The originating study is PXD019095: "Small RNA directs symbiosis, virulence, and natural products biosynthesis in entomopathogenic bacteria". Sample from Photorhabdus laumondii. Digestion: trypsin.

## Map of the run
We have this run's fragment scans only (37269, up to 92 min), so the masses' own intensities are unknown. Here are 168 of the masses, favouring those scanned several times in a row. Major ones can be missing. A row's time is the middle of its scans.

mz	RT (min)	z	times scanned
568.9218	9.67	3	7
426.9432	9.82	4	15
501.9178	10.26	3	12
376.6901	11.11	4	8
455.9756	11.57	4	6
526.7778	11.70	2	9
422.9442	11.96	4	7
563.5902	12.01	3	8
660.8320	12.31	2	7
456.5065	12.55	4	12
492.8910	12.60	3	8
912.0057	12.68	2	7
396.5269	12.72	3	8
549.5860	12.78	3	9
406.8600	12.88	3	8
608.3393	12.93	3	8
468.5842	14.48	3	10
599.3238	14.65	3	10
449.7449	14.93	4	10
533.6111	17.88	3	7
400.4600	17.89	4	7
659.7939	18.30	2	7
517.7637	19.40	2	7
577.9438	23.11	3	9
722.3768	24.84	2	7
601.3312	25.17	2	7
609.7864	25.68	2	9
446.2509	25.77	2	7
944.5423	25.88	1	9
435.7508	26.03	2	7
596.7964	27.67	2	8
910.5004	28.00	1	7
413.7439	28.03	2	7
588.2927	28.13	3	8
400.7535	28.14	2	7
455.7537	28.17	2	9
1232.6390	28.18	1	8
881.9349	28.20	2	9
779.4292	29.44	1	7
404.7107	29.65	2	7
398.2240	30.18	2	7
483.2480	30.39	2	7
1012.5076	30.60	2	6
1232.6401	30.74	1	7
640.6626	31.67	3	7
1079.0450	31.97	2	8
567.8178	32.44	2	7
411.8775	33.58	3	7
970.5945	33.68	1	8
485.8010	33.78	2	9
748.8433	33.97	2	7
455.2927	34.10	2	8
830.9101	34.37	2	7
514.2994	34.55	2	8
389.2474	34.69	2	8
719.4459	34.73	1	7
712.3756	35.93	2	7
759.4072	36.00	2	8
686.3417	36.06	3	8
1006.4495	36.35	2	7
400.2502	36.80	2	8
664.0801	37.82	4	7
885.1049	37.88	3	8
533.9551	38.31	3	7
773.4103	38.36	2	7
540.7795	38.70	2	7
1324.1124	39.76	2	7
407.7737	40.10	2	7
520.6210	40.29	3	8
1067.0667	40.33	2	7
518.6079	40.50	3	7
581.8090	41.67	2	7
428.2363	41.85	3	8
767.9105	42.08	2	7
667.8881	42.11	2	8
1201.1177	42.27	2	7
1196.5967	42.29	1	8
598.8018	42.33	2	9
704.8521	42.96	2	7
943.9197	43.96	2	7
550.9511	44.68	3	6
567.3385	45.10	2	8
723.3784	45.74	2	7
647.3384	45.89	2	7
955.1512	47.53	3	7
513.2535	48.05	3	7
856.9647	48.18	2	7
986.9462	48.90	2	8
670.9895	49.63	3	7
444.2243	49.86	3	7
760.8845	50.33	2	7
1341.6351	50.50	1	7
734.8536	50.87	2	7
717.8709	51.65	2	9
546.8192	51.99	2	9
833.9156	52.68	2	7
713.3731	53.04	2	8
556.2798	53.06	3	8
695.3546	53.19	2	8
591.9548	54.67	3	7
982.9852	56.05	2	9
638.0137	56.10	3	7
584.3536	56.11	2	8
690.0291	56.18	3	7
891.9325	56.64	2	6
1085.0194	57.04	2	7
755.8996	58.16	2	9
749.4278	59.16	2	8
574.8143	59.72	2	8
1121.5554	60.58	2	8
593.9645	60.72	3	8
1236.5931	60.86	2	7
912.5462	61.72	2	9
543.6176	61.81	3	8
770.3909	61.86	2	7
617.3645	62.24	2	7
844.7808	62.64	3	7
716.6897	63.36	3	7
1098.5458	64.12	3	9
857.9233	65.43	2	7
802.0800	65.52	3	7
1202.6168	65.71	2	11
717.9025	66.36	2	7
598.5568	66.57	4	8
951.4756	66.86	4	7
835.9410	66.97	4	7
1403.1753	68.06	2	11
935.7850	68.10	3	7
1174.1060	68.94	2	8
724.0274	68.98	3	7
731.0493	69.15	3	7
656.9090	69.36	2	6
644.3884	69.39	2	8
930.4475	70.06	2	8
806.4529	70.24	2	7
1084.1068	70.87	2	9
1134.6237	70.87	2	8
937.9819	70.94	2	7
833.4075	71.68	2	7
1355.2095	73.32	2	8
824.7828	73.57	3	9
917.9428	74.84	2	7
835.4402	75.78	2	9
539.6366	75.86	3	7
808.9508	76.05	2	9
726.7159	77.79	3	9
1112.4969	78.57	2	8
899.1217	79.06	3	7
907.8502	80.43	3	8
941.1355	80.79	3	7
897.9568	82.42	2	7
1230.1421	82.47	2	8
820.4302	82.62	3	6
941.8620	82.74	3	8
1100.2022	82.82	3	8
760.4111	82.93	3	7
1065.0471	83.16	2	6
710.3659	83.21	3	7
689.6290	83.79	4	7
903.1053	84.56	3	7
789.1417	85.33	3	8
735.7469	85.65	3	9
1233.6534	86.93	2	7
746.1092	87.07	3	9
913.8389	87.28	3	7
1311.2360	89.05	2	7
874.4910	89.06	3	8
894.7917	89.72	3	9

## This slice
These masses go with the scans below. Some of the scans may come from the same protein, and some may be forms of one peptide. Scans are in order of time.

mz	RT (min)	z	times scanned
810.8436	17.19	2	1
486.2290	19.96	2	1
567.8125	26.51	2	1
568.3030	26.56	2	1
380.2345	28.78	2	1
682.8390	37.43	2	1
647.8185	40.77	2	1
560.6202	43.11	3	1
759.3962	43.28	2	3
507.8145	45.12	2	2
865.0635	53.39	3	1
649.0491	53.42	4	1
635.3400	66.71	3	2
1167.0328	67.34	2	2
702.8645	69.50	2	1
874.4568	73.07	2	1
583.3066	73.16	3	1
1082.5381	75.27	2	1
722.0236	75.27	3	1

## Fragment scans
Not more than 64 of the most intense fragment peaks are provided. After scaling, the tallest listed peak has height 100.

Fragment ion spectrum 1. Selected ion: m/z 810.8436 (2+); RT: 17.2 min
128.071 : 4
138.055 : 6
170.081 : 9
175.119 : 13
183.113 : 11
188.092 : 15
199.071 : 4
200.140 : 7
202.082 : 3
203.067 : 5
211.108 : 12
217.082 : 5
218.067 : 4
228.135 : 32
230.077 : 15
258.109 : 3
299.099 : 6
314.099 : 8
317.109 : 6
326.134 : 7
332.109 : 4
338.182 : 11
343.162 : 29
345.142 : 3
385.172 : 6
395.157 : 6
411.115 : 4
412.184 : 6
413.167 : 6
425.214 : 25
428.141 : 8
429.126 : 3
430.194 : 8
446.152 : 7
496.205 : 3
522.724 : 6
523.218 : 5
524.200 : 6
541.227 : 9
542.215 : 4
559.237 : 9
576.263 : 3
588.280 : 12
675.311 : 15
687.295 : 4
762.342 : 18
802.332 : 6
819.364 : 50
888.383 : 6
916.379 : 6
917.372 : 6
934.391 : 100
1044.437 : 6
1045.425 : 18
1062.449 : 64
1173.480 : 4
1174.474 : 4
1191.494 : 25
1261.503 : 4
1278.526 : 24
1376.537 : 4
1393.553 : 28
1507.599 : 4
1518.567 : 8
Sequence: LNDSEQN(deam)GSSYSYR
Assignment confidence: firm
Source protein: DNA gyrase subunit B (gyrB, A0A6L9JNQ7)
Labelled peaks:
175.119  y1
199.071  int. SE-H2O
200.140  a2
202.082  int. ND-CO
203.067  int. DS
211.108  b2-NH3
217.082  int. SE
228.135  b2
230.077  int. ND
258.109  int. EQ
299.099  int. NDS-H2O
314.099  int. DSE-H2O
317.109  int. NDS
326.134  b3-NH3
332.109  int. DSE
338.182  y2
343.162  b3
345.142  int. SEQ
395.157  int. GSSY
412.184  b4-H2O
413.167  b4-NH3
425.214  y3
430.194  b4
446.152  int. NDSE
522.724  y9-H2O^2
523.218  y9-NH3^2
541.227  b5-H2O
542.215  b5-NH3
559.237  b5
588.280  y4
675.311  y5
687.295  b6
762.342  y6
819.364  y7
916.379  y8-H2O
917.372  y8-NH3
934.391  y8
1044.437  y9-H2O
1045.425  y9-NH3
1062.449  y9
1173.480  y10-H2O
1174.474  y10-NH3
1191.494  y10
1261.503  y11-NH3
1278.526  y11
1376.537  y12-NH3
1393.553  y12
1507.599  y13

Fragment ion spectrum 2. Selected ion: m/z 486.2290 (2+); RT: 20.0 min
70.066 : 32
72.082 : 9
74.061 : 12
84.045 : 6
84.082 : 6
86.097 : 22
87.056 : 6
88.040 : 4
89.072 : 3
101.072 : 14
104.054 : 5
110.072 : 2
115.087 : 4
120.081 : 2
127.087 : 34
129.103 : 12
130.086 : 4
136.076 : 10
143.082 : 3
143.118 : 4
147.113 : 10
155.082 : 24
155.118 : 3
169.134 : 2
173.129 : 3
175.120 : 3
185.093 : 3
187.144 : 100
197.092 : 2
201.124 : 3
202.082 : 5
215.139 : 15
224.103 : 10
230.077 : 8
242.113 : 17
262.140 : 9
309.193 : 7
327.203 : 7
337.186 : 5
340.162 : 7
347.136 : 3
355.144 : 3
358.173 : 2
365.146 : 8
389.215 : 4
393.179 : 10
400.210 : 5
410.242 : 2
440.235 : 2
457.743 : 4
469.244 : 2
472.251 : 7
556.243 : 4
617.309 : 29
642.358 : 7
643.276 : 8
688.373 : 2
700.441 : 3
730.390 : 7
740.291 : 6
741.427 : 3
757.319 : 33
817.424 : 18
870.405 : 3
Sequence: TLNSYMDK
Assignment confidence: firm
Source protein: DNA gyrase subunit B (gyrB, A0A6L9JNQ7)
Labelled peaks:
74.061  a1
84.082  imm(K-NH3)
86.097  imm(L/I)
87.056  imm(N)
88.040  imm(D)
104.054  imm(M)
129.103  y1-H2O
130.086  y1-NH3
136.076  imm(Y)
147.113  y1
187.144  a2
202.082  int. NS
215.139  b2
262.140  y2
347.136  int. NSY-H2O
365.146  int. NSY
393.179  y3
556.243  y4
643.276  y5
740.291  y6-NH3
757.319  y6
870.405  y7
Apparently also in the isolation window: GPSIMPGGQK, 2+, precursor 486.25. Ions: b2 155.082, b3 242.113, y4 389.215, y6 617.309, y7 730.390, y8 817.424

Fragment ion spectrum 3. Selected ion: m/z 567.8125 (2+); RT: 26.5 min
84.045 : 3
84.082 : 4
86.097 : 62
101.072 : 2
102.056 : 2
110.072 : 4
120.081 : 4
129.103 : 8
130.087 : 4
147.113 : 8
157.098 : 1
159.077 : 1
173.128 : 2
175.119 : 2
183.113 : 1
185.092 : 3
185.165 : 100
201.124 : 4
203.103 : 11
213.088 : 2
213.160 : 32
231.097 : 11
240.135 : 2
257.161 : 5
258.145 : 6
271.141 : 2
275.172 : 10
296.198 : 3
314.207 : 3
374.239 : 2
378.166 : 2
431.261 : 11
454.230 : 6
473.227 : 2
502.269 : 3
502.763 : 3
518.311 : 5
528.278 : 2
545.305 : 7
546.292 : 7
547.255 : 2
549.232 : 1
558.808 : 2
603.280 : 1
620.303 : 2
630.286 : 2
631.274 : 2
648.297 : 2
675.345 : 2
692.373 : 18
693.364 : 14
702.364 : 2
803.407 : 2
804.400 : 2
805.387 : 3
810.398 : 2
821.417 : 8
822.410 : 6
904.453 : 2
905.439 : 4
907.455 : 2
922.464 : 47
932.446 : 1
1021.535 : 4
Sequence: LVTEFNGVQK
Assignment confidence: firm
Source protein: DNA gyrase subunit B (gyrB, A0A6L9JNQ7)
Labelled peaks:
84.045  imm(E-H2O)
84.082  imm(K-NH3)
86.097  imm(L/I)
101.072  imm(Q)
102.056  imm(E)
120.081  imm(F)
129.103  y1-H2O
130.087  y1-NH3
147.113  y1
157.098  int. GV
173.128  int. VT-CO
183.113  int. VT-H2O
185.165  a2
201.124  int. VT
203.103  int. TE-CO
213.088  int. TE-H2O
213.160  b2
231.097  int. TE
257.161  y2-H2O
258.145  y2-NH3
271.141  int. NGV
275.172  y2
296.198  b3-H2O
314.207  b3
374.239  y3
378.166  int. TEF
431.261  y4
502.269  y9-H2O^2
502.763  y9-H2O^2 M+1
528.278  y5-NH3
545.305  y5
558.808  p-H2O^2
675.345  y6-NH3
692.373  y6
803.407  y7-H2O
821.417  y7
822.410  y7 M+1
904.453  y8-H2O
905.439  y8-NH3
922.464  y8
1021.535  y9

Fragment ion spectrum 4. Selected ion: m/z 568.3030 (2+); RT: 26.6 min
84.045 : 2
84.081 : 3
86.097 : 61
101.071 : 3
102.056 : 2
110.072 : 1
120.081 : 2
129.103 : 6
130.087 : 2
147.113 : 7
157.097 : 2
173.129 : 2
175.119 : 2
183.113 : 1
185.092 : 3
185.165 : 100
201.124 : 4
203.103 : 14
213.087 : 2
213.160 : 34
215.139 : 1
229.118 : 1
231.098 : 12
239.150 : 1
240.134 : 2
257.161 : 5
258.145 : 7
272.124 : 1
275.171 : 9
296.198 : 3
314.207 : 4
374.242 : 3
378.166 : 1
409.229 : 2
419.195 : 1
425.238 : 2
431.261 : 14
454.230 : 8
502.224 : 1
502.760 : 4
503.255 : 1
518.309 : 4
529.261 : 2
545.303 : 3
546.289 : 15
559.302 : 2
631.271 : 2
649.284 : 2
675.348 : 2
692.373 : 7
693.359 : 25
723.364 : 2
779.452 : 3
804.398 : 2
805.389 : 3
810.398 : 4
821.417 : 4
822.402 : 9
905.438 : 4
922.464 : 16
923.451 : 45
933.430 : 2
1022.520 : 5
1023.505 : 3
Relative to scan 3, the neutral mass is about 0.98 Da heavier. The peaks in common include scan 3's b2, b3, y1, y2, y3 and y4. Shifted by that mass: scan 3's y5 to 546.289, y6 to 693.359, y7 to 822.402, y8 to 923.451, y9 to 1022.520.
Sequence: LVTEFN(deam)GVQK
Assignment confidence: firm
Source protein: DNA gyrase subunit B (gyrB, A0A6L9JNQ7)
Labelled peaks:
84.045  imm(E-H2O)
84.081  imm(K-NH3)
86.097  imm(L/I)
101.071  imm(Q)
102.056  imm(E)
120.081  imm(F)
129.103  y1-H2O
130.087  y1-NH3
147.113  y1
157.097  int. GV
173.129  int. VT-CO
183.113  int. VT-H2O
185.165  a2
201.124  int. VT
203.103  int. TE-CO
213.087  int. TE-H2O
213.160  b2
231.098  int. TE
257.161  y2-H2O
258.145  y2-NH3
272.124  int. N(deam)GV
275.171  y2
296.198  b3-H2O
314.207  b3
374.242  y3
378.166  int. TEF
419.195  int. FN(deam)GV
425.238  b4-H2O
431.261  y4
502.760  y9-H2O^2
503.255  y9-NH3^2
529.261  y5-NH3
546.289  y5
559.302  p-H2O^2
693.359  y6
804.398  y7-H2O
822.402  y7
905.438  y8-H2O
923.451  y8
1022.520  y9

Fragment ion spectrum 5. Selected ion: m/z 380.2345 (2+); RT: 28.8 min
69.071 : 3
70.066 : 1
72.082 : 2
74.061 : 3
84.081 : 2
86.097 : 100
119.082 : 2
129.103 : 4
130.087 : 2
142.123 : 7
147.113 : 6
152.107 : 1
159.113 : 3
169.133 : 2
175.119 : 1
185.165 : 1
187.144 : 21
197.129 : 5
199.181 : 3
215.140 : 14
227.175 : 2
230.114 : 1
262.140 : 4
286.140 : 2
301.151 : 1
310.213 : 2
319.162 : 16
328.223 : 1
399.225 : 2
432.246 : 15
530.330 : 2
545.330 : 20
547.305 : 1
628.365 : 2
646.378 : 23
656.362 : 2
Sequence: ITLLGDK
Assignment confidence: firm
Source protein: DNA gyrase subunit B (gyrB, A0A6L9JNQ7)
Labelled peaks:
74.061  imm(T)
84.081  imm(K-NH3)
86.097  imm(L/I)
129.103  y1-H2O
130.087  y1-NH3
147.113  y1
187.144  a2
197.129  b2-H2O
199.181  int. LL-CO
215.140  b2
227.175  int. LL
262.140  y2
286.140  int. LGD
301.151  y3-H2O
310.213  b3-H2O
319.162  y3
328.223  b3
399.225  int. LLGD
432.246  y4
545.330  y5
628.365  y6-H2O
646.378  y6

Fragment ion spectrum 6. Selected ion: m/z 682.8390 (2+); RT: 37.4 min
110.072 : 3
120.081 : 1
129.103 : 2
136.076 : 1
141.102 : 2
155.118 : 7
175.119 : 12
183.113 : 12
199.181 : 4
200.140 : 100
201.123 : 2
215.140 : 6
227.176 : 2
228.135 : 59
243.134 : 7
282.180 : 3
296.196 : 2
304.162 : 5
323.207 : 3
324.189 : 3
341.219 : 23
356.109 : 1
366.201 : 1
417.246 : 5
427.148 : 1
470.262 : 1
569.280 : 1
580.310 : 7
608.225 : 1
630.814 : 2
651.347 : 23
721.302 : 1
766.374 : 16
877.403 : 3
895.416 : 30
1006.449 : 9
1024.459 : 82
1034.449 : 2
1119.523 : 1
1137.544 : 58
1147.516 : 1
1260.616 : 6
Sequence: NLIEEDAYIER
Assignment confidence: firm
Source protein: DNA gyrase subunit B (gyrB, A0A6L9JNQ7)
Labelled peaks:
136.076  imm(Y)
175.119  y1
199.181  int. LI-CO
200.140  a2
215.140  int. IE-CO
227.176  int. LI
228.135  b2
243.134  int. IE
304.162  y2
323.207  b3-H2O
324.189  b3-NH3
341.219  b3
417.246  y3
470.262  b4
569.280  y9^2
580.310  y4
651.347  y5
766.374  y6
877.403  y7-H2O
895.416  y7
1006.449  y8-H2O
1024.459  y8
1119.523  y9-H2O
1137.544  y9

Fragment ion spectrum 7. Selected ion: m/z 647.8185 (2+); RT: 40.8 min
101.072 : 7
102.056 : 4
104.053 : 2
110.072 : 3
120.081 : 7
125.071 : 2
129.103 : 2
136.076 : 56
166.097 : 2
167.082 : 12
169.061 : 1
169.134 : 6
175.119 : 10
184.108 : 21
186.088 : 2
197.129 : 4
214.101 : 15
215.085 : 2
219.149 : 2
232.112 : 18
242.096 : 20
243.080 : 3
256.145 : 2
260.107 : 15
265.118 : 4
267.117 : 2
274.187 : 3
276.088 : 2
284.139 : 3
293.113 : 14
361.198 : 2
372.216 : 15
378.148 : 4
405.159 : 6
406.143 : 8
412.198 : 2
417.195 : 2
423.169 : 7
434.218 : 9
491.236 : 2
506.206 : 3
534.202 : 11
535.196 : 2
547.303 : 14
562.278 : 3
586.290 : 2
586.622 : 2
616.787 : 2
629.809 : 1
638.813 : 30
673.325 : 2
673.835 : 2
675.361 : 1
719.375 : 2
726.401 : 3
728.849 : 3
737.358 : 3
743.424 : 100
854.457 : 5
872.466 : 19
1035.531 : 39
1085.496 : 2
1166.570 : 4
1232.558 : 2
Sequence: QMYEPVLC(cam)VR
Assignment confidence: firm
Source protein: DNA gyrase subunit B (gyrB, A0A6L9JNQ7)
Labelled peaks:
101.072  a1
102.056  imm(E)
104.053  imm(M)
136.076  imm(Y)
169.134  int. PV-CO
175.119  y1
197.129  int. PV
232.112  a2
242.096  b2-H2O
243.080  b2-NH3
260.107  b2
265.118  int. YE-CO
274.187  y2
293.113  int. YE
372.216  y6^2
405.159  b3-H2O
406.143  b3-NH3
417.195  y3-NH3
423.169  b3
434.218  y3
534.202  b4-H2O
535.196  b4-H2O M+1
547.303  y4
638.813  p-H2O^2
726.401  y6-NH3
743.424  y6
854.457  y7-H2O
872.466  y7
1035.531  y8
1166.570  y9

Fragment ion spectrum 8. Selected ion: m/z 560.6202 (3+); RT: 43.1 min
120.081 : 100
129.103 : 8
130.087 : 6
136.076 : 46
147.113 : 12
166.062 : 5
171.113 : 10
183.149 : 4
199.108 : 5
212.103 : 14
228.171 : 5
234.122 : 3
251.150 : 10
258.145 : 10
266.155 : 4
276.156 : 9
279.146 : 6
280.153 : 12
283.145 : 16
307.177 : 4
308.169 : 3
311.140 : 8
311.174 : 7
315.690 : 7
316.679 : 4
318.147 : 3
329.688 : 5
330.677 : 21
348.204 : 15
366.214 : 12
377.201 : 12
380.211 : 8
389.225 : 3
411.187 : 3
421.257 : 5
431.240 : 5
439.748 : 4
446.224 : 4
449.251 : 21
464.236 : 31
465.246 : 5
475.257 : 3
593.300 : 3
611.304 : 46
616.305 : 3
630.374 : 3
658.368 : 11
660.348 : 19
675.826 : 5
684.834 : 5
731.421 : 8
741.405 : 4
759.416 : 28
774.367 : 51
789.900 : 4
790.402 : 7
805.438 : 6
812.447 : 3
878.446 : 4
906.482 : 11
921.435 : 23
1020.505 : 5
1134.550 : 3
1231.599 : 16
Sequence: TPIHPNVFYFSTEK
Assignment confidence: firm
Source protein: DNA gyrase subunit B (gyrB, A0A6L9JNQ7)
Labelled peaks:
120.081  imm(F)
129.103  y1-H2O
130.087  y1-NH3
136.076  imm(Y)
147.113  y1
171.113  a2
199.108  b2
212.103  int. PN
251.150  int. IH
258.145  y2-H2O
276.156  y2
283.145  int. FY-CO
311.140  int. FY
311.174  int. PNV
330.677  b6^2
348.204  int. PIH
377.201  y3
380.211  b7^2
421.257  a4
431.240  b4-H2O
446.224  y4-H2O
449.251  b4
464.236  y4
465.246  y4 M+1
611.304  y5
616.305  y10^2
658.368  int. PIHPNV
660.348  b6
675.826  y11-H2O^2
684.834  y11^2
731.421  a7
741.405  b7-H2O
759.416  b7
774.367  y6
789.900  y13^2
790.402  y13^2 M+1
906.482  b8
921.435  y7
1020.505  y8
1134.550  y9
1231.599  y10

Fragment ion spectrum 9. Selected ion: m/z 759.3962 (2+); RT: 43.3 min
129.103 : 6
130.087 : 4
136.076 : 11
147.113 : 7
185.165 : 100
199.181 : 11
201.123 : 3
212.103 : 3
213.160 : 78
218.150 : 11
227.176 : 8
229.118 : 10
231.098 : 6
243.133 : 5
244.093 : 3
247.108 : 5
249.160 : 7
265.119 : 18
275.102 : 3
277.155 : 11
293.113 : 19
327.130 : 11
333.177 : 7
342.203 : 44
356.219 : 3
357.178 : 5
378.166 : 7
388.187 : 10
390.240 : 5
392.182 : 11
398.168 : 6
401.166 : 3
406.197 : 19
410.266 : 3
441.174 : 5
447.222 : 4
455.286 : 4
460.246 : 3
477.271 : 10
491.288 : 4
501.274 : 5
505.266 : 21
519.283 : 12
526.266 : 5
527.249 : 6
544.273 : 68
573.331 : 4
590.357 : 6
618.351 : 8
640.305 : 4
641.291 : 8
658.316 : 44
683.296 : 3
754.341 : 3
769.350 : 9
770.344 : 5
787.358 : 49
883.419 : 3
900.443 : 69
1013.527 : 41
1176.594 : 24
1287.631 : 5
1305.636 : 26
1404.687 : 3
Sequence: LVEYLLENPNDAK
Assignment confidence: firm
Source protein: DNA gyrase subunit B (gyrB, A0A6L9JNQ7)
Labelled peaks:
129.103  y1-H2O
130.087  y1-NH3
136.076  imm(Y)
147.113  y1
185.165  a2
199.181  int. LL-CO
201.123  y2-NH3
212.103  int. NP
213.160  b2
218.150  y2
227.176  int. LL
229.118  int. VE
243.133  int. LE
244.093  int. EN
249.160  int. YL-CO
265.119  int. EY-CO
275.102  int. EY-H2O
277.155  int. YL
293.113  int. EY
327.130  int. PND
333.177  y3
342.203  b3
356.219  int. LLE
357.178  int. LEN
388.187  int. EYL-H2O
390.240  int. YLL
392.182  int. VEY
398.168  int. PNDA
406.197  int. EYL
441.174  int. NPND
447.222  y4
477.271  a4
505.266  b4
519.283  int. EYLL
526.266  y5-H2O
527.249  y5-NH3
544.273  y5
590.357  a5
618.351  b5
640.305  y6-H2O
641.291  y6-NH3
658.316  y6
769.350  y7-H2O
770.344  y7-H2O M+1
787.358  y7
883.419  y8-NH3
900.443  y8
1013.527  y9
1176.594  y10
1287.631  y11-H2O
1305.636  y11

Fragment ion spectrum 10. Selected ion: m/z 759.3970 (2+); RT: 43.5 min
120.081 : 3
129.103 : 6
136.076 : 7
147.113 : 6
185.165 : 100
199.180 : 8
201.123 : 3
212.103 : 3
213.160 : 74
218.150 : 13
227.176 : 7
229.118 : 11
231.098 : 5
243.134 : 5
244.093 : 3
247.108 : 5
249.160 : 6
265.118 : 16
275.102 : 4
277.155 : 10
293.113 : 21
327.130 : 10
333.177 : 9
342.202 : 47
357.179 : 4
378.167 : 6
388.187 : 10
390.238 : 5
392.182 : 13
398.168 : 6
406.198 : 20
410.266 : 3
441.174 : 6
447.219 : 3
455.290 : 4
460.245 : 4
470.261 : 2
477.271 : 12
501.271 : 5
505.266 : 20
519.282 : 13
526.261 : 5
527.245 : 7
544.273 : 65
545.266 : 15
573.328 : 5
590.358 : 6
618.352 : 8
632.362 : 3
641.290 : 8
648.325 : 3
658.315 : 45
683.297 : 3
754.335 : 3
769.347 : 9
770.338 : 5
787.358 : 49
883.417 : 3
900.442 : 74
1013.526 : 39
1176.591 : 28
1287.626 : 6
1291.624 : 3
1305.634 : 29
The same precursor as scan 9 and at about the same time. The peaks in common include that scan's y4, y5, y6, y7, y8, y9, y10 and y11.
Sequence: LVEYLLENPNDAK
Assignment confidence: firm
Source protein: DNA gyrase subunit B (gyrB, A0A6L9JNQ7)
Labelled peaks:
129.103  y1-H2O
136.076  imm(Y)
147.113  y1
185.165  a2
199.180  int. LL-CO
201.123  y2-NH3
212.103  int. NP
213.160  b2
218.150  y2
227.176  int. LL
229.118  int. VE
243.134  int. LE
244.093  int. EN
249.160  int. YL-CO
265.118  int. EY-CO
275.102  int. EY-H2O
277.155  int. YL
293.113  int. EY
327.130  int. PND
333.177  y3
342.202  b3
357.179  int. LEN
388.187  int. EYL-H2O
390.238  int. YLL
392.182  int. VEY
398.168  int. PNDA
406.198  int. EYL
441.174  int. NPND
447.219  y4
470.261  int. LLEN
477.271  a4
505.266  b4
519.282  int. EYLL
526.261  y5-H2O
527.245  y5-NH3
544.273  y5
545.266  y5 M+1
590.358  a5
618.352  b5
641.290  y6-NH3
658.315  y6
769.347  y7-H2O
770.338  y7-NH3
787.358  y7
883.417  y8-NH3
900.442  y8
1013.526  y9
1176.591  y10
1287.626  y11-H2O
1305.634  y11

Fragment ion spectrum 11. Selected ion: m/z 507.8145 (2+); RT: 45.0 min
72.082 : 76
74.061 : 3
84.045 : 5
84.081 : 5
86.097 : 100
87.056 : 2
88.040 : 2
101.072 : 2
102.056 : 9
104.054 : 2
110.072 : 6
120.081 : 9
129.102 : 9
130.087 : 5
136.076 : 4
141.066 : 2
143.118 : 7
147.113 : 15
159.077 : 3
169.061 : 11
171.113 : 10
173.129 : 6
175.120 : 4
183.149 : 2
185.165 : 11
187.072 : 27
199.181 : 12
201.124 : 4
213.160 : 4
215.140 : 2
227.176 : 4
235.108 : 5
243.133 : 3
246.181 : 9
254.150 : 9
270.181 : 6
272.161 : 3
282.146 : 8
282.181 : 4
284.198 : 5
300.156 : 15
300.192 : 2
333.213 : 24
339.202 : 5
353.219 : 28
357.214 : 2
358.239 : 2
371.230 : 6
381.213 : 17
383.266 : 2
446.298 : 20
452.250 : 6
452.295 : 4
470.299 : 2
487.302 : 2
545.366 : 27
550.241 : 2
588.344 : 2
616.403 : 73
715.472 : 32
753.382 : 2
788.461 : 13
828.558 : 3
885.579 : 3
Sequence: EGLVAVISVK
Assignment confidence: firm
Source protein: DNA gyrase subunit B (gyrB, A0A6L9JNQ7)
Labelled peaks:
72.082  imm(V)
84.045  imm(E-H2O)
84.081  imm(K-NH3)
86.097  imm(L/I)
102.056  a1
129.102  y1-H2O
130.087  y1-NH3
143.118  int. GL-CO
147.113  y1
159.077  a2
169.061  b2-H2O
171.113  int. GL
173.129  int. IS-CO
185.165  int. LV-CO
187.072  b2
201.124  int. IS
213.160  int. LV
246.181  y2
270.181  int. GLV
272.161  a3
282.146  b3-H2O
284.198  int. LVA
300.156  b3
300.192  y6-NH3^2
333.213  y3
358.239  y7^2
371.230  int. AVIS
381.213  b4-H2O
383.266  int. LVAV
446.298  y4
452.250  b5-H2O
545.366  y5
616.403  y6
715.472  y7
828.558  y8
885.579  y9

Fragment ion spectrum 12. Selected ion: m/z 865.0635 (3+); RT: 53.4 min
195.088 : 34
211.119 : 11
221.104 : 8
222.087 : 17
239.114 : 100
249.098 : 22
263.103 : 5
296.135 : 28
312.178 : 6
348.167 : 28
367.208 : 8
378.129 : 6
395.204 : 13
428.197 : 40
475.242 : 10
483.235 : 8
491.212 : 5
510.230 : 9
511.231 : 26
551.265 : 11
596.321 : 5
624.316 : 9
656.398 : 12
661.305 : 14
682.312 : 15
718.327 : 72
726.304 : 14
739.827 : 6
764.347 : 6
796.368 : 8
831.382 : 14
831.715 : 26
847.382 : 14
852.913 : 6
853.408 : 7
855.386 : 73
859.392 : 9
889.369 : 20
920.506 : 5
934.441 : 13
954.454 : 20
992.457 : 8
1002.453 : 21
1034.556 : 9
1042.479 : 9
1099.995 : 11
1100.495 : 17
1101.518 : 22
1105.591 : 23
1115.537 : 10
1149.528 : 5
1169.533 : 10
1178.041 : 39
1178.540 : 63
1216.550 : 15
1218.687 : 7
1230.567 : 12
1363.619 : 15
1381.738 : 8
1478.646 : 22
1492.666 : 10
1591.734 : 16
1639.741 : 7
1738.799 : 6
Sequence: THGVDTDYLLDFDFVHGGEYHR
Assignment confidence: firm
Source protein: DNA gyrase subunit B (gyrB, A0A6L9JNQ7)
Labelled peaks:
195.088  int. HG
211.119  a2
221.104  b2-H2O
239.114  b2
263.103  int. DF
296.135  b3
312.178  y2
367.208  a4
378.129  int. DFD
395.204  b4
428.197  y7^2
475.242  y3
491.212  int. LDFD
510.230  b5
551.265  y9^2
661.305  y5
682.312  y11^2
718.327  y6
726.304  b7
739.827  y12^2
796.368  y13^2
831.382  y21^3
831.715  y21^3 M+1
852.913  y14^2
853.408  y14^2 M+1
855.386  y7
859.392  p-NH3^3
889.369  b8
934.441  y15^2
954.454  y8
1002.453  b9
1042.479  y17^2
1099.995  y18^2
1100.495  y18^2 M+1
1101.518  y9
1115.537  b10
1149.528  y19^2
1169.533  y20-NH3^2
1178.041  y20^2
1178.540  y20^2 M+1
1216.550  y10
1230.567  b11
1363.619  y11
1478.646  y12
1492.666  b13
1591.734  y13
1639.741  b14
1738.799  b15

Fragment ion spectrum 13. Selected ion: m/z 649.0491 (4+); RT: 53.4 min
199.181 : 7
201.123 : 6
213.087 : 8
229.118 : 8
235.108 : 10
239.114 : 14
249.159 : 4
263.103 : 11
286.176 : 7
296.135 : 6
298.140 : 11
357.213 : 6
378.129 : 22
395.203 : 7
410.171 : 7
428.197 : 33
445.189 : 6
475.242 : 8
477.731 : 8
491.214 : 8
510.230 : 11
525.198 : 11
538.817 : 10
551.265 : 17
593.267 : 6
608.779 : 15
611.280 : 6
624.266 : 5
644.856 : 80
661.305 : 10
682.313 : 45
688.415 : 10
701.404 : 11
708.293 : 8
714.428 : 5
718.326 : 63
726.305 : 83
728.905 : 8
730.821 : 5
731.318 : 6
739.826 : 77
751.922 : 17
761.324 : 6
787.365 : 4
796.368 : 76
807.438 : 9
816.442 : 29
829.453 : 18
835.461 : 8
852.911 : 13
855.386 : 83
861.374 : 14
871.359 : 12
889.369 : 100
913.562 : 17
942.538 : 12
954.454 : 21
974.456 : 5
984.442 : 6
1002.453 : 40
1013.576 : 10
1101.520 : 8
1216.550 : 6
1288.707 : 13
Same neutral mass as scan 12, at another charge and at about the same time. Recurring here: scan 12's y8, y9, y9^2, y10, y11^2, y12^2, y13^2 and y14^2.
Sequence: THGVDTDYLLDFDFVHGGEYHR
Assignment confidence: firm
Source protein: DNA gyrase subunit B (gyrB, A0A6L9JNQ7)
Labelled peaks:
201.123  int. LD-CO
229.118  int. LD
235.108  int. DF-CO
239.114  b2
263.103  int. DF
296.135  b3
378.129  int. DFD
395.203  b4
410.171  int. FDF
428.197  y7^2
445.189  b8^2
475.242  y3
477.731  y8^2
491.214  int. LDFD
510.230  b5
525.198  int. DFDF
551.265  y9^2
593.267  b6-H2O
608.779  y10^2
611.280  b6
661.305  y5
682.313  y11^2
708.293  b7-H2O
718.326  y6
726.305  b7
730.821  y12-H2O^2
731.318  y12-NH3^2
739.826  y12^2
787.365  y13-H2O^2
796.368  y13^2
852.911  y14^2
855.386  y7
861.374  a8
871.359  b8-H2O
889.369  b8
954.454  y8
974.456  a9
984.442  b9-H2O
1002.453  b9
1101.520  y9
1216.550  y10
Apparently also in the isolation window: TALAIDAIINQR, 2+, precursor 649.88. Ions: b3 286.176, b4 357.213, y6 714.428, y7 829.453, y8 942.538, y9 1013.576

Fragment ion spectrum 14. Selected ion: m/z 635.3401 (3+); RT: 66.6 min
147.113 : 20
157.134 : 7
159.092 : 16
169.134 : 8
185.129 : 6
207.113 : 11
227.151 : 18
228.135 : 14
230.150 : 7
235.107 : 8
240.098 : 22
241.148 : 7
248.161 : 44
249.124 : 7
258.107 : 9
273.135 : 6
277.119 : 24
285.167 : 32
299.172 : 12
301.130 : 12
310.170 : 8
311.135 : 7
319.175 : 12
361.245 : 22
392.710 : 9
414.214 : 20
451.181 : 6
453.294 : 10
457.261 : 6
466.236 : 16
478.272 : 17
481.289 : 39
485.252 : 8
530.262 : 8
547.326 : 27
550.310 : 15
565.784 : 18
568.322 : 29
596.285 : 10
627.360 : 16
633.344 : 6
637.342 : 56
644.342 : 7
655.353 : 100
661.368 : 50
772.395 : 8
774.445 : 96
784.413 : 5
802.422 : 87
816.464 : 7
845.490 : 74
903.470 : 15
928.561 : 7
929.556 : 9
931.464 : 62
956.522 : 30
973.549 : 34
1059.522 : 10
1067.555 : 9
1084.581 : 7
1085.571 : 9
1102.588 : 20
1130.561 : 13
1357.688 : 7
Sequence: RQPVSSFEQALNWLTK
Assignment confidence: firm
Source protein: DNA gyrase subunit B (gyrB, A0A6L9JNQ7)
Labelled peaks:
147.113  y1
157.134  int. AL-CO
159.092  imm(W)
185.129  int. AL
207.113  int. SF-CO
228.135  int. LN
230.150  y2-H2O
235.107  int. SF
240.098  int. EQ-H2O
241.148  b4^2
248.161  y2
249.124  int. FE-CO
258.107  int. EQ
273.135  int. NW-CO
277.119  int. FE
285.167  b2
299.172  int. ALN
301.130  int. NW
319.175  b6-H2O^2
361.245  y3
392.710  b7-H2O^2
414.214  int. LNW
451.181  int. SSFE
453.294  a4
466.236  b8^2
478.272  y8-H2O^2
481.289  b4
485.252  int. ALNW
530.262  b9^2
547.326  y4
550.310  b5-H2O
565.784  b10^2
568.322  b5
627.360  a6
637.342  b6-H2O
644.342  y5-NH3
655.353  b6
661.368  y5
772.395  b13^2
774.445  y6
784.413  b7-H2O
802.422  b7
845.490  y7
903.470  a8
931.464  b8
956.522  y8-NH3
973.549  y8
1059.522  b9
1084.581  y9-H2O
1085.571  y9-NH3
1102.588  y9
1130.561  b10
1357.688  b12

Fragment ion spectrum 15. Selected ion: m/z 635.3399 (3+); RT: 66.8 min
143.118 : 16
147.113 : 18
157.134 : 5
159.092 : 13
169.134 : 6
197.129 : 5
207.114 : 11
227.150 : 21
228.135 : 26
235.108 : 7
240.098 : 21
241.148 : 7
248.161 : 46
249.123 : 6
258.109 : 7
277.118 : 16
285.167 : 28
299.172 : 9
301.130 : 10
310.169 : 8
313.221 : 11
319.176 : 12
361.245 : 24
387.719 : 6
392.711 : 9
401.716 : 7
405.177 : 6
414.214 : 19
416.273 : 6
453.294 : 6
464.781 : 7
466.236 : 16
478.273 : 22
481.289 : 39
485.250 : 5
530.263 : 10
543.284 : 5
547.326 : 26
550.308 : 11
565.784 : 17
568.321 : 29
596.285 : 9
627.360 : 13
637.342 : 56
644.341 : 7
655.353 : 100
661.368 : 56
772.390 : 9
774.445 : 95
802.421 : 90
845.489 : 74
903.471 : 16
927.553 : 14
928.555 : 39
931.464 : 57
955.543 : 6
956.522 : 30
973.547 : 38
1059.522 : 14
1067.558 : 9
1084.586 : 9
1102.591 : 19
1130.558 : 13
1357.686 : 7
The same precursor as scan 14 and at about the same time. The peaks in common include scan 14's y2, y3, y4, y5, y6, y7, y8 and y9.
Sequence: RQPVSSFEQALNWLTK
Assignment confidence: firm
Source protein: DNA gyrase subunit B (gyrB, A0A6L9JNQ7)
Labelled peaks:
147.113  y1
159.092  imm(W)
169.134  int. PV-CO
197.129  int. PV
207.114  int. SF-CO
228.135  int. LN
235.108  int. SF
240.098  int. EQ-H2O
241.148  b4^2
248.161  y2
249.123  int. FE-CO
258.109  int. EQ
277.118  int. FE
285.167  b2
299.172  int. ALN
301.130  int. NW
319.176  b6-H2O^2
361.245  y3
392.711  b7-H2O^2
401.716  b7^2
405.177  int. FEQ
414.214  int. LNW
453.294  a4
466.236  b8^2
478.273  y8-H2O^2
481.289  b4
485.250  int. ALNW
530.263  b9^2
543.284  y9-NH3^2
547.326  y4
550.308  b5-H2O
565.784  b10^2
568.321  b5
627.360  a6
637.342  b6-H2O
644.341  y5-NH3
655.353  b6
661.368  y5
772.390  b13^2
774.445  y6
802.421  b7
845.489  y7
903.471  a8
931.464  b8
955.543  y8-H2O
956.522  y8-NH3
973.547  y8
1059.522  b9
1084.586  y9-H2O
1102.591  y9
1130.558  b10
1357.686  b12

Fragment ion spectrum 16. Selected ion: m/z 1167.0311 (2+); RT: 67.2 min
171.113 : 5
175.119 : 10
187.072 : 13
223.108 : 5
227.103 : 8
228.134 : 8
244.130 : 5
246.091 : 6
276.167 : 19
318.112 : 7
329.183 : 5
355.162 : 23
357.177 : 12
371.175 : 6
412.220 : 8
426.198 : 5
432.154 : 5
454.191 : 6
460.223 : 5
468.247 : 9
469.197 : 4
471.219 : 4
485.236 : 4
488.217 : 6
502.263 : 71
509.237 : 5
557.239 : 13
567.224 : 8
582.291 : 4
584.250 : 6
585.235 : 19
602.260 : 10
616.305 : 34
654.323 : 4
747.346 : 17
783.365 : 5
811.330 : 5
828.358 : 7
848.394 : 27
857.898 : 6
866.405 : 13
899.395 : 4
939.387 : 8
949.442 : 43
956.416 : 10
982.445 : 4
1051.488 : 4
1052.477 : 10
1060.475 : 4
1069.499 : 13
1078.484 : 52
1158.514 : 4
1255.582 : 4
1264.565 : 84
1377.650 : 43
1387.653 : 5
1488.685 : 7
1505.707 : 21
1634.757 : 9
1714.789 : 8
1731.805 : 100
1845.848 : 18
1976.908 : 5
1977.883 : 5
Sequence: GLGEMNPEQLWETTMNPETR
Assignment confidence: firm
Source protein: DNA gyrase subunit B (gyrB, A0A6L9JNQ7)
Labelled peaks:
171.113  b2
175.119  y1
187.072  int. GE
227.103  int. PE
228.134  b3
246.091  int. MN
276.167  y2
318.112  int. GEM
329.183  a4
355.162  int. PEQ
357.177  b4
432.154  int. GEMN
460.223  a5
468.247  int. PEQL
469.197  int. NPEQ
485.236  y4-NH3
488.217  b5
502.263  y4
584.250  b6-H2O
585.235  b6-NH3
602.260  b6
616.305  y5
654.323  int. PEQLW
747.346  y6
783.365  int. PEQLWE
811.330  b8-NH3
828.358  b8
848.394  y7
857.898  y14-NH3^2
866.405  y14^2
939.387  b9-NH3
949.442  y8
956.416  b9
1051.488  b10-H2O
1052.477  b10-NH3
1060.475  y9-H2O
1069.499  b10
1078.484  y9
1158.514  p-NH3^2
1255.582  b11
1264.565  y10
1377.650  y11
1488.685  y12-NH3
1505.707  y12
1634.757  y13
1714.789  y14-NH3
1731.805  y14
1845.848  y15

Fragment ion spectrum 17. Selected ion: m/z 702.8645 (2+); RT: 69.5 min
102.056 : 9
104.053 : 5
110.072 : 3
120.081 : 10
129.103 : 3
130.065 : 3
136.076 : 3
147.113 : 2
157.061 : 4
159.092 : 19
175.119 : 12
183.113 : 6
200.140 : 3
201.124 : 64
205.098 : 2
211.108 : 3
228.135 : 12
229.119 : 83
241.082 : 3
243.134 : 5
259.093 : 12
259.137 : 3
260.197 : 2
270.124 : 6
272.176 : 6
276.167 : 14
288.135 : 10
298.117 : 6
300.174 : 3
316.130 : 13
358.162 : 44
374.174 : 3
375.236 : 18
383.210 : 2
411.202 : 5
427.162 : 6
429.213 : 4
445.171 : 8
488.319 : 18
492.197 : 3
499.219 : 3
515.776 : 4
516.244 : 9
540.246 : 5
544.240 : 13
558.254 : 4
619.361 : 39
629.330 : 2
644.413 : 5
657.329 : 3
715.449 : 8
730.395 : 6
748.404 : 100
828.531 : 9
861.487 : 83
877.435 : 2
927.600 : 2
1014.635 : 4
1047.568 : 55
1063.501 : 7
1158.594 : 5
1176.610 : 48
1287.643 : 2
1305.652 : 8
Sequence: VEEWIEMLVTR
Assignment confidence: firm
Source protein: DNA gyrase subunit B (gyrB, A0A6L9JNQ7)
Labelled peaks:
102.056  imm(E)
104.053  imm(M)
159.092  imm(W)
175.119  y1
201.124  a2
211.108  b2-H2O
229.119  b2
241.082  int. EE-H2O
243.134  int. IE
259.093  int. EE
259.137  y2-NH3
272.176  int. WI-CO
276.167  y2
288.135  int. EW-CO
298.117  int. EW-H2O
300.174  int. WI
316.130  int. EW
358.162  b3
374.174  int. IEM
375.236  y3
411.202  int. EWI-H2O
427.162  int. EEW-H2O
429.213  int. EWI
445.171  int. EEW
488.319  y4
515.776  y8-NH3^2
516.244  a4
544.240  b4
558.254  int. EEWI
619.361  y5
629.330  a5
657.329  b5
730.395  y6-H2O
748.404  y6
861.487  y7
1047.568  y8
1158.594  y9-H2O
1176.610  y9
1287.643  y10-H2O
1305.652  y10

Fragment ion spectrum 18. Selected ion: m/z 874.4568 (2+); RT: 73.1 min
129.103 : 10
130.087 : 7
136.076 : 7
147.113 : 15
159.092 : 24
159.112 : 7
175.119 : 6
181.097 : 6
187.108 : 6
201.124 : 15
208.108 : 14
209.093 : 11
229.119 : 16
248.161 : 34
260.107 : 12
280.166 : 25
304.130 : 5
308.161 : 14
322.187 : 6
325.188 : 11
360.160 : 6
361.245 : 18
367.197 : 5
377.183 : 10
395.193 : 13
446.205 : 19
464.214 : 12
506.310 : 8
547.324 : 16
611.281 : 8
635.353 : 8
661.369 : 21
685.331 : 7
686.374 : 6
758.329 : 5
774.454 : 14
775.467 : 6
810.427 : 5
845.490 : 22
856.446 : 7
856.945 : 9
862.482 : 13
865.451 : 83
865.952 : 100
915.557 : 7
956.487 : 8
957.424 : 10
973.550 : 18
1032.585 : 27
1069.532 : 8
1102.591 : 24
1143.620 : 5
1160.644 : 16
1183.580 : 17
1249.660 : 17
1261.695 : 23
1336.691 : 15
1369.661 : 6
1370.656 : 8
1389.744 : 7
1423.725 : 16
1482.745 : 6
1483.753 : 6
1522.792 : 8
Against scan 15, the neutral mass is about 156.10 Da lighter. The peaks in common include scan 15's y2, y3, y4, y5, y6, y7, y8 and y9. Moved by the same mass: that scan's b4 to 325.188 (b3 here).
Sequence: QPVSSFEQALNWLTK
Assignment confidence: firm
Source protein: DNA gyrase subunit B (gyrB, A0A6L9JNQ7)
Labelled peaks:
129.103  y1-H2O
130.087  y1-NH3
147.113  y1
159.092  imm(W)
159.112  int. VS-CO
187.108  int. VS
208.108  b2-H2O
209.093  b2-NH3
248.161  y2
308.161  b3-NH3
325.188  b3
361.245  y3
395.193  b4-NH3
547.324  y4
661.369  y5
758.329  b7-NH3
774.454  y6
775.467  y6 M+1
810.427  y14^2
845.490  y7
865.451  p-H2O^2
865.952  p-H2O^2 M+1
973.550  y8
1069.532  b10-H2O
1102.591  y9
1183.580  b11-H2O
1249.660  y10
1336.691  y11
1369.661  b12-H2O
1370.656  b12-H2O M+1
1423.725  y12
1482.745  b13-H2O
1483.753  b13-H2O M+1
1522.792  y13

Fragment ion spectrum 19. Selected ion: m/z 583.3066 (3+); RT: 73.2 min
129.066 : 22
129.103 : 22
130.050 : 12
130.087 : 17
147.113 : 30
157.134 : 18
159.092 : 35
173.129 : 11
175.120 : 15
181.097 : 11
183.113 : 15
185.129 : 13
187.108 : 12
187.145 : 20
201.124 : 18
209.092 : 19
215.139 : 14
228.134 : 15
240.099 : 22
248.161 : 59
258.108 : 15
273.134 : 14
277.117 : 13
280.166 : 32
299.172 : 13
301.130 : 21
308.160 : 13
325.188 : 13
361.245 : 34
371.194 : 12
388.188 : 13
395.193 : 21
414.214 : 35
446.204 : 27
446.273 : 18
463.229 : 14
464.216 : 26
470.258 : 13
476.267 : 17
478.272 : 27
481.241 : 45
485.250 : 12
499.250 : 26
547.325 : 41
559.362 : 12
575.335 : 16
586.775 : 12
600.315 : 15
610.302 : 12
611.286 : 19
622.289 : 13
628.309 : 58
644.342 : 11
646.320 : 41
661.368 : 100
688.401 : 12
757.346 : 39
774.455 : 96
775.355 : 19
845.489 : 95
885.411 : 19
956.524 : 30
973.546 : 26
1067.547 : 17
Same neutral mass as scan 18, at another charge and at about the same time. Recurring here: scan 18's y1, y2, y3, y4, y5, y6, y7 and y8.
Sequence: QPVSSFEQALNWLTK
Assignment confidence: firm
Source protein: DNA gyrase subunit B (gyrB, A0A6L9JNQ7)
Labelled peaks:
129.103  y1-H2O
130.087  y1-NH3
147.113  y1
157.134  int. AL-CO
159.092  imm(W)
185.129  int. AL
187.108  int. VS
187.145  int. LT-CO
209.092  b2-NH3
215.139  int. LT
228.134  int. LN
240.099  int. EQ-H2O
248.161  y2
258.108  int. EQ
273.134  int. NW-CO
277.117  int. FE
299.172  int. ALN
301.130  int. NW
308.160  b3-NH3
325.188  b3
361.245  y3
371.194  int. PVSS
395.193  b4-NH3
414.214  int. LNW
478.272  y8-H2O^2
481.241  b5-H2O
485.250  int. ALNW
499.250  b5
547.325  y4
628.309  b6-H2O
644.342  y5-NH3
646.320  b6
661.368  y5
757.346  b7-H2O
774.455  y6
845.489  y7
885.411  b8-H2O
956.524  y8-NH3
973.546  y8

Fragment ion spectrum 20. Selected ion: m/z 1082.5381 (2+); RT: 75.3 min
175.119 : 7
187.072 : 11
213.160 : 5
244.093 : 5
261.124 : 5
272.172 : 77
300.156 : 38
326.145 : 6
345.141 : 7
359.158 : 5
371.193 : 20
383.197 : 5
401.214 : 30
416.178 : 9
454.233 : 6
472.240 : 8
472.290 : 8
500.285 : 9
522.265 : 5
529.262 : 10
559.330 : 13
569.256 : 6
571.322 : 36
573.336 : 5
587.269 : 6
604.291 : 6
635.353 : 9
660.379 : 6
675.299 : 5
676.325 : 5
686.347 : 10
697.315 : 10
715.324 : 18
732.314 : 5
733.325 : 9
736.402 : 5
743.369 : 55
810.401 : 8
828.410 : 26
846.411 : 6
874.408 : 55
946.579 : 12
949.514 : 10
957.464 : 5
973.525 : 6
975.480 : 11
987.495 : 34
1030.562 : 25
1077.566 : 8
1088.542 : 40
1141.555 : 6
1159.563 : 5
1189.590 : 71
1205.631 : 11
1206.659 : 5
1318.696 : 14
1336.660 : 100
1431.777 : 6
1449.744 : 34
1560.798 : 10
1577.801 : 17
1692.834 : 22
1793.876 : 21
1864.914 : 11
Sequence: DAIATDQLFTTLMGDAVEPR
Assignment confidence: firm
Source protein: DNA gyrase subunit B (gyrB, A0A6L9JNQ7)
Labelled peaks:
175.119  y1
187.072  b2
244.093  int. DQ
272.172  y2
300.156  b3
345.141  int. TDQ
371.193  b4
401.214  y3
416.178  int. ATDQ
454.233  b5-H2O
472.240  b5
500.285  y4
569.256  b6-H2O
571.322  y5
587.269  b6
686.347  y6
697.315  b7-H2O
715.324  b7
743.369  y7
810.401  b8-H2O
828.410  b8
874.408  y8
957.464  b9-H2O
975.480  b9
987.495  y9
1088.542  y10
1159.563  b11-H2O
1189.590  y11
1336.660  y12
1449.744  y13
1577.801  y14
1692.834  y15
1793.876  y16
1864.914  y17

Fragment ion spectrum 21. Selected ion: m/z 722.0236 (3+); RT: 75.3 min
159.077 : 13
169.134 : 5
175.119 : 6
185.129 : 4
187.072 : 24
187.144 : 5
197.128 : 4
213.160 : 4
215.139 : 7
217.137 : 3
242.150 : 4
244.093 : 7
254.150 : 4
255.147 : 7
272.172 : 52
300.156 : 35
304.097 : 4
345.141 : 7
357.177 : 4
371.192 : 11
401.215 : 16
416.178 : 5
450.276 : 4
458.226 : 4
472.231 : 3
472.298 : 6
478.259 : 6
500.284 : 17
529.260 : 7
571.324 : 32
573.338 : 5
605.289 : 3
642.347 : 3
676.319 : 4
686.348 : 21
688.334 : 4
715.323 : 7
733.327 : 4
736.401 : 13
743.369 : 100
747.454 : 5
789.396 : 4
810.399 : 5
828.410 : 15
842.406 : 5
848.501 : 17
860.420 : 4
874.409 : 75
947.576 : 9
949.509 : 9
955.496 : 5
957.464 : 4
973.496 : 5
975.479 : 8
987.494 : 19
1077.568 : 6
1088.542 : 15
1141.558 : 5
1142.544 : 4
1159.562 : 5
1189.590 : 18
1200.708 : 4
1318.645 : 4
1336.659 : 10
Same neutral mass as scan 20, in a different charge state and at about the same time. Shared peaks include that scan's y5, y6, y7, y8, y9, y10, y11 and y12.
Sequence: DAIATDQLFTTLMGDAVEPR
Assignment confidence: firm
Source protein: DNA gyrase subunit B (gyrB, A0A6L9JNQ7)
Labelled peaks:
159.077  a2
175.119  y1
185.129  int. AI
187.072  b2
187.144  int. TL-CO
197.128  int. TL-H2O
215.139  int. TL
242.150  int. QL
244.093  int. DQ
255.147  y2-NH3
272.172  y2
300.156  b3
304.097  int. MGD
345.141  int. TDQ
357.177  int. DQL
371.192  b4
401.215  y3
416.178  int. ATDQ
458.226  int. TDQL
500.284  y4
571.324  y5
686.348  y6
715.323  b7
743.369  y7
810.399  b8-H2O
828.410  b8
874.409  y8
957.464  b9-H2O
975.479  b9
987.494  y9
1088.542  y10
1159.562  b11-H2O
1189.590  y11
1318.645  y12-H2O
1336.659  y12

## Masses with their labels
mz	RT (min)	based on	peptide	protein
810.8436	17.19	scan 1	LNDSEQN(deam)GSSYSYR	gyrB
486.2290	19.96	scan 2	TLNSYMDK	gyrB
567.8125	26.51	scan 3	LVTEFNGVQK	gyrB
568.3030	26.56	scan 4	LVTEFN(deam)GVQK	gyrB
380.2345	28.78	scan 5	ITLLGDK	gyrB
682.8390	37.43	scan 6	NLIEEDAYIER	gyrB
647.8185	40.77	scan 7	QMYEPVLC(cam)VR	gyrB
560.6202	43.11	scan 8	TPIHPNVFYFSTEK	gyrB
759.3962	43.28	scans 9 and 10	LVEYLLENPNDAK	gyrB
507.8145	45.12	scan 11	EGLVAVISVK	gyrB
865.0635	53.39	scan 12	THGVDTDYLLDFDFVHGGEYHR	gyrB
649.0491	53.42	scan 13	THGVDTDYLLDFDFVHGGEYHR	gyrB
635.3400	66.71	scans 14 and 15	RQPVSSFEQALNWLTK	gyrB
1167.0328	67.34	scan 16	GLGEMNPEQLWETTMNPETR	gyrB
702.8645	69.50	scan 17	VEEWIEMLVTR	gyrB
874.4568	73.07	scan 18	QPVSSFEQALNWLTK	gyrB
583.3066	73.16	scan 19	QPVSSFEQALNWLTK	gyrB
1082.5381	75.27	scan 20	DAIATDQLFTTLMGDAVEPR	gyrB
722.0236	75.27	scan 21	DAIATDQLFTTLMGDAVEPR	gyrB

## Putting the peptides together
- Scans 1, 2, 3, 4, 5, 6, 7, 8, 9, 10, 11, 12, 13, 14, 15, 16, 17, 18, 19, 20 and 21: 15 peptides of DNA gyrase subunit B (gyrB, A0A6L9JNQ7). These scans cover residues 234-247, 292-299, 317-326, 357-369, 583-592, 626-650, 658-696, 699-709, 713-728, 741-760 and 769-788 of its 804 residues.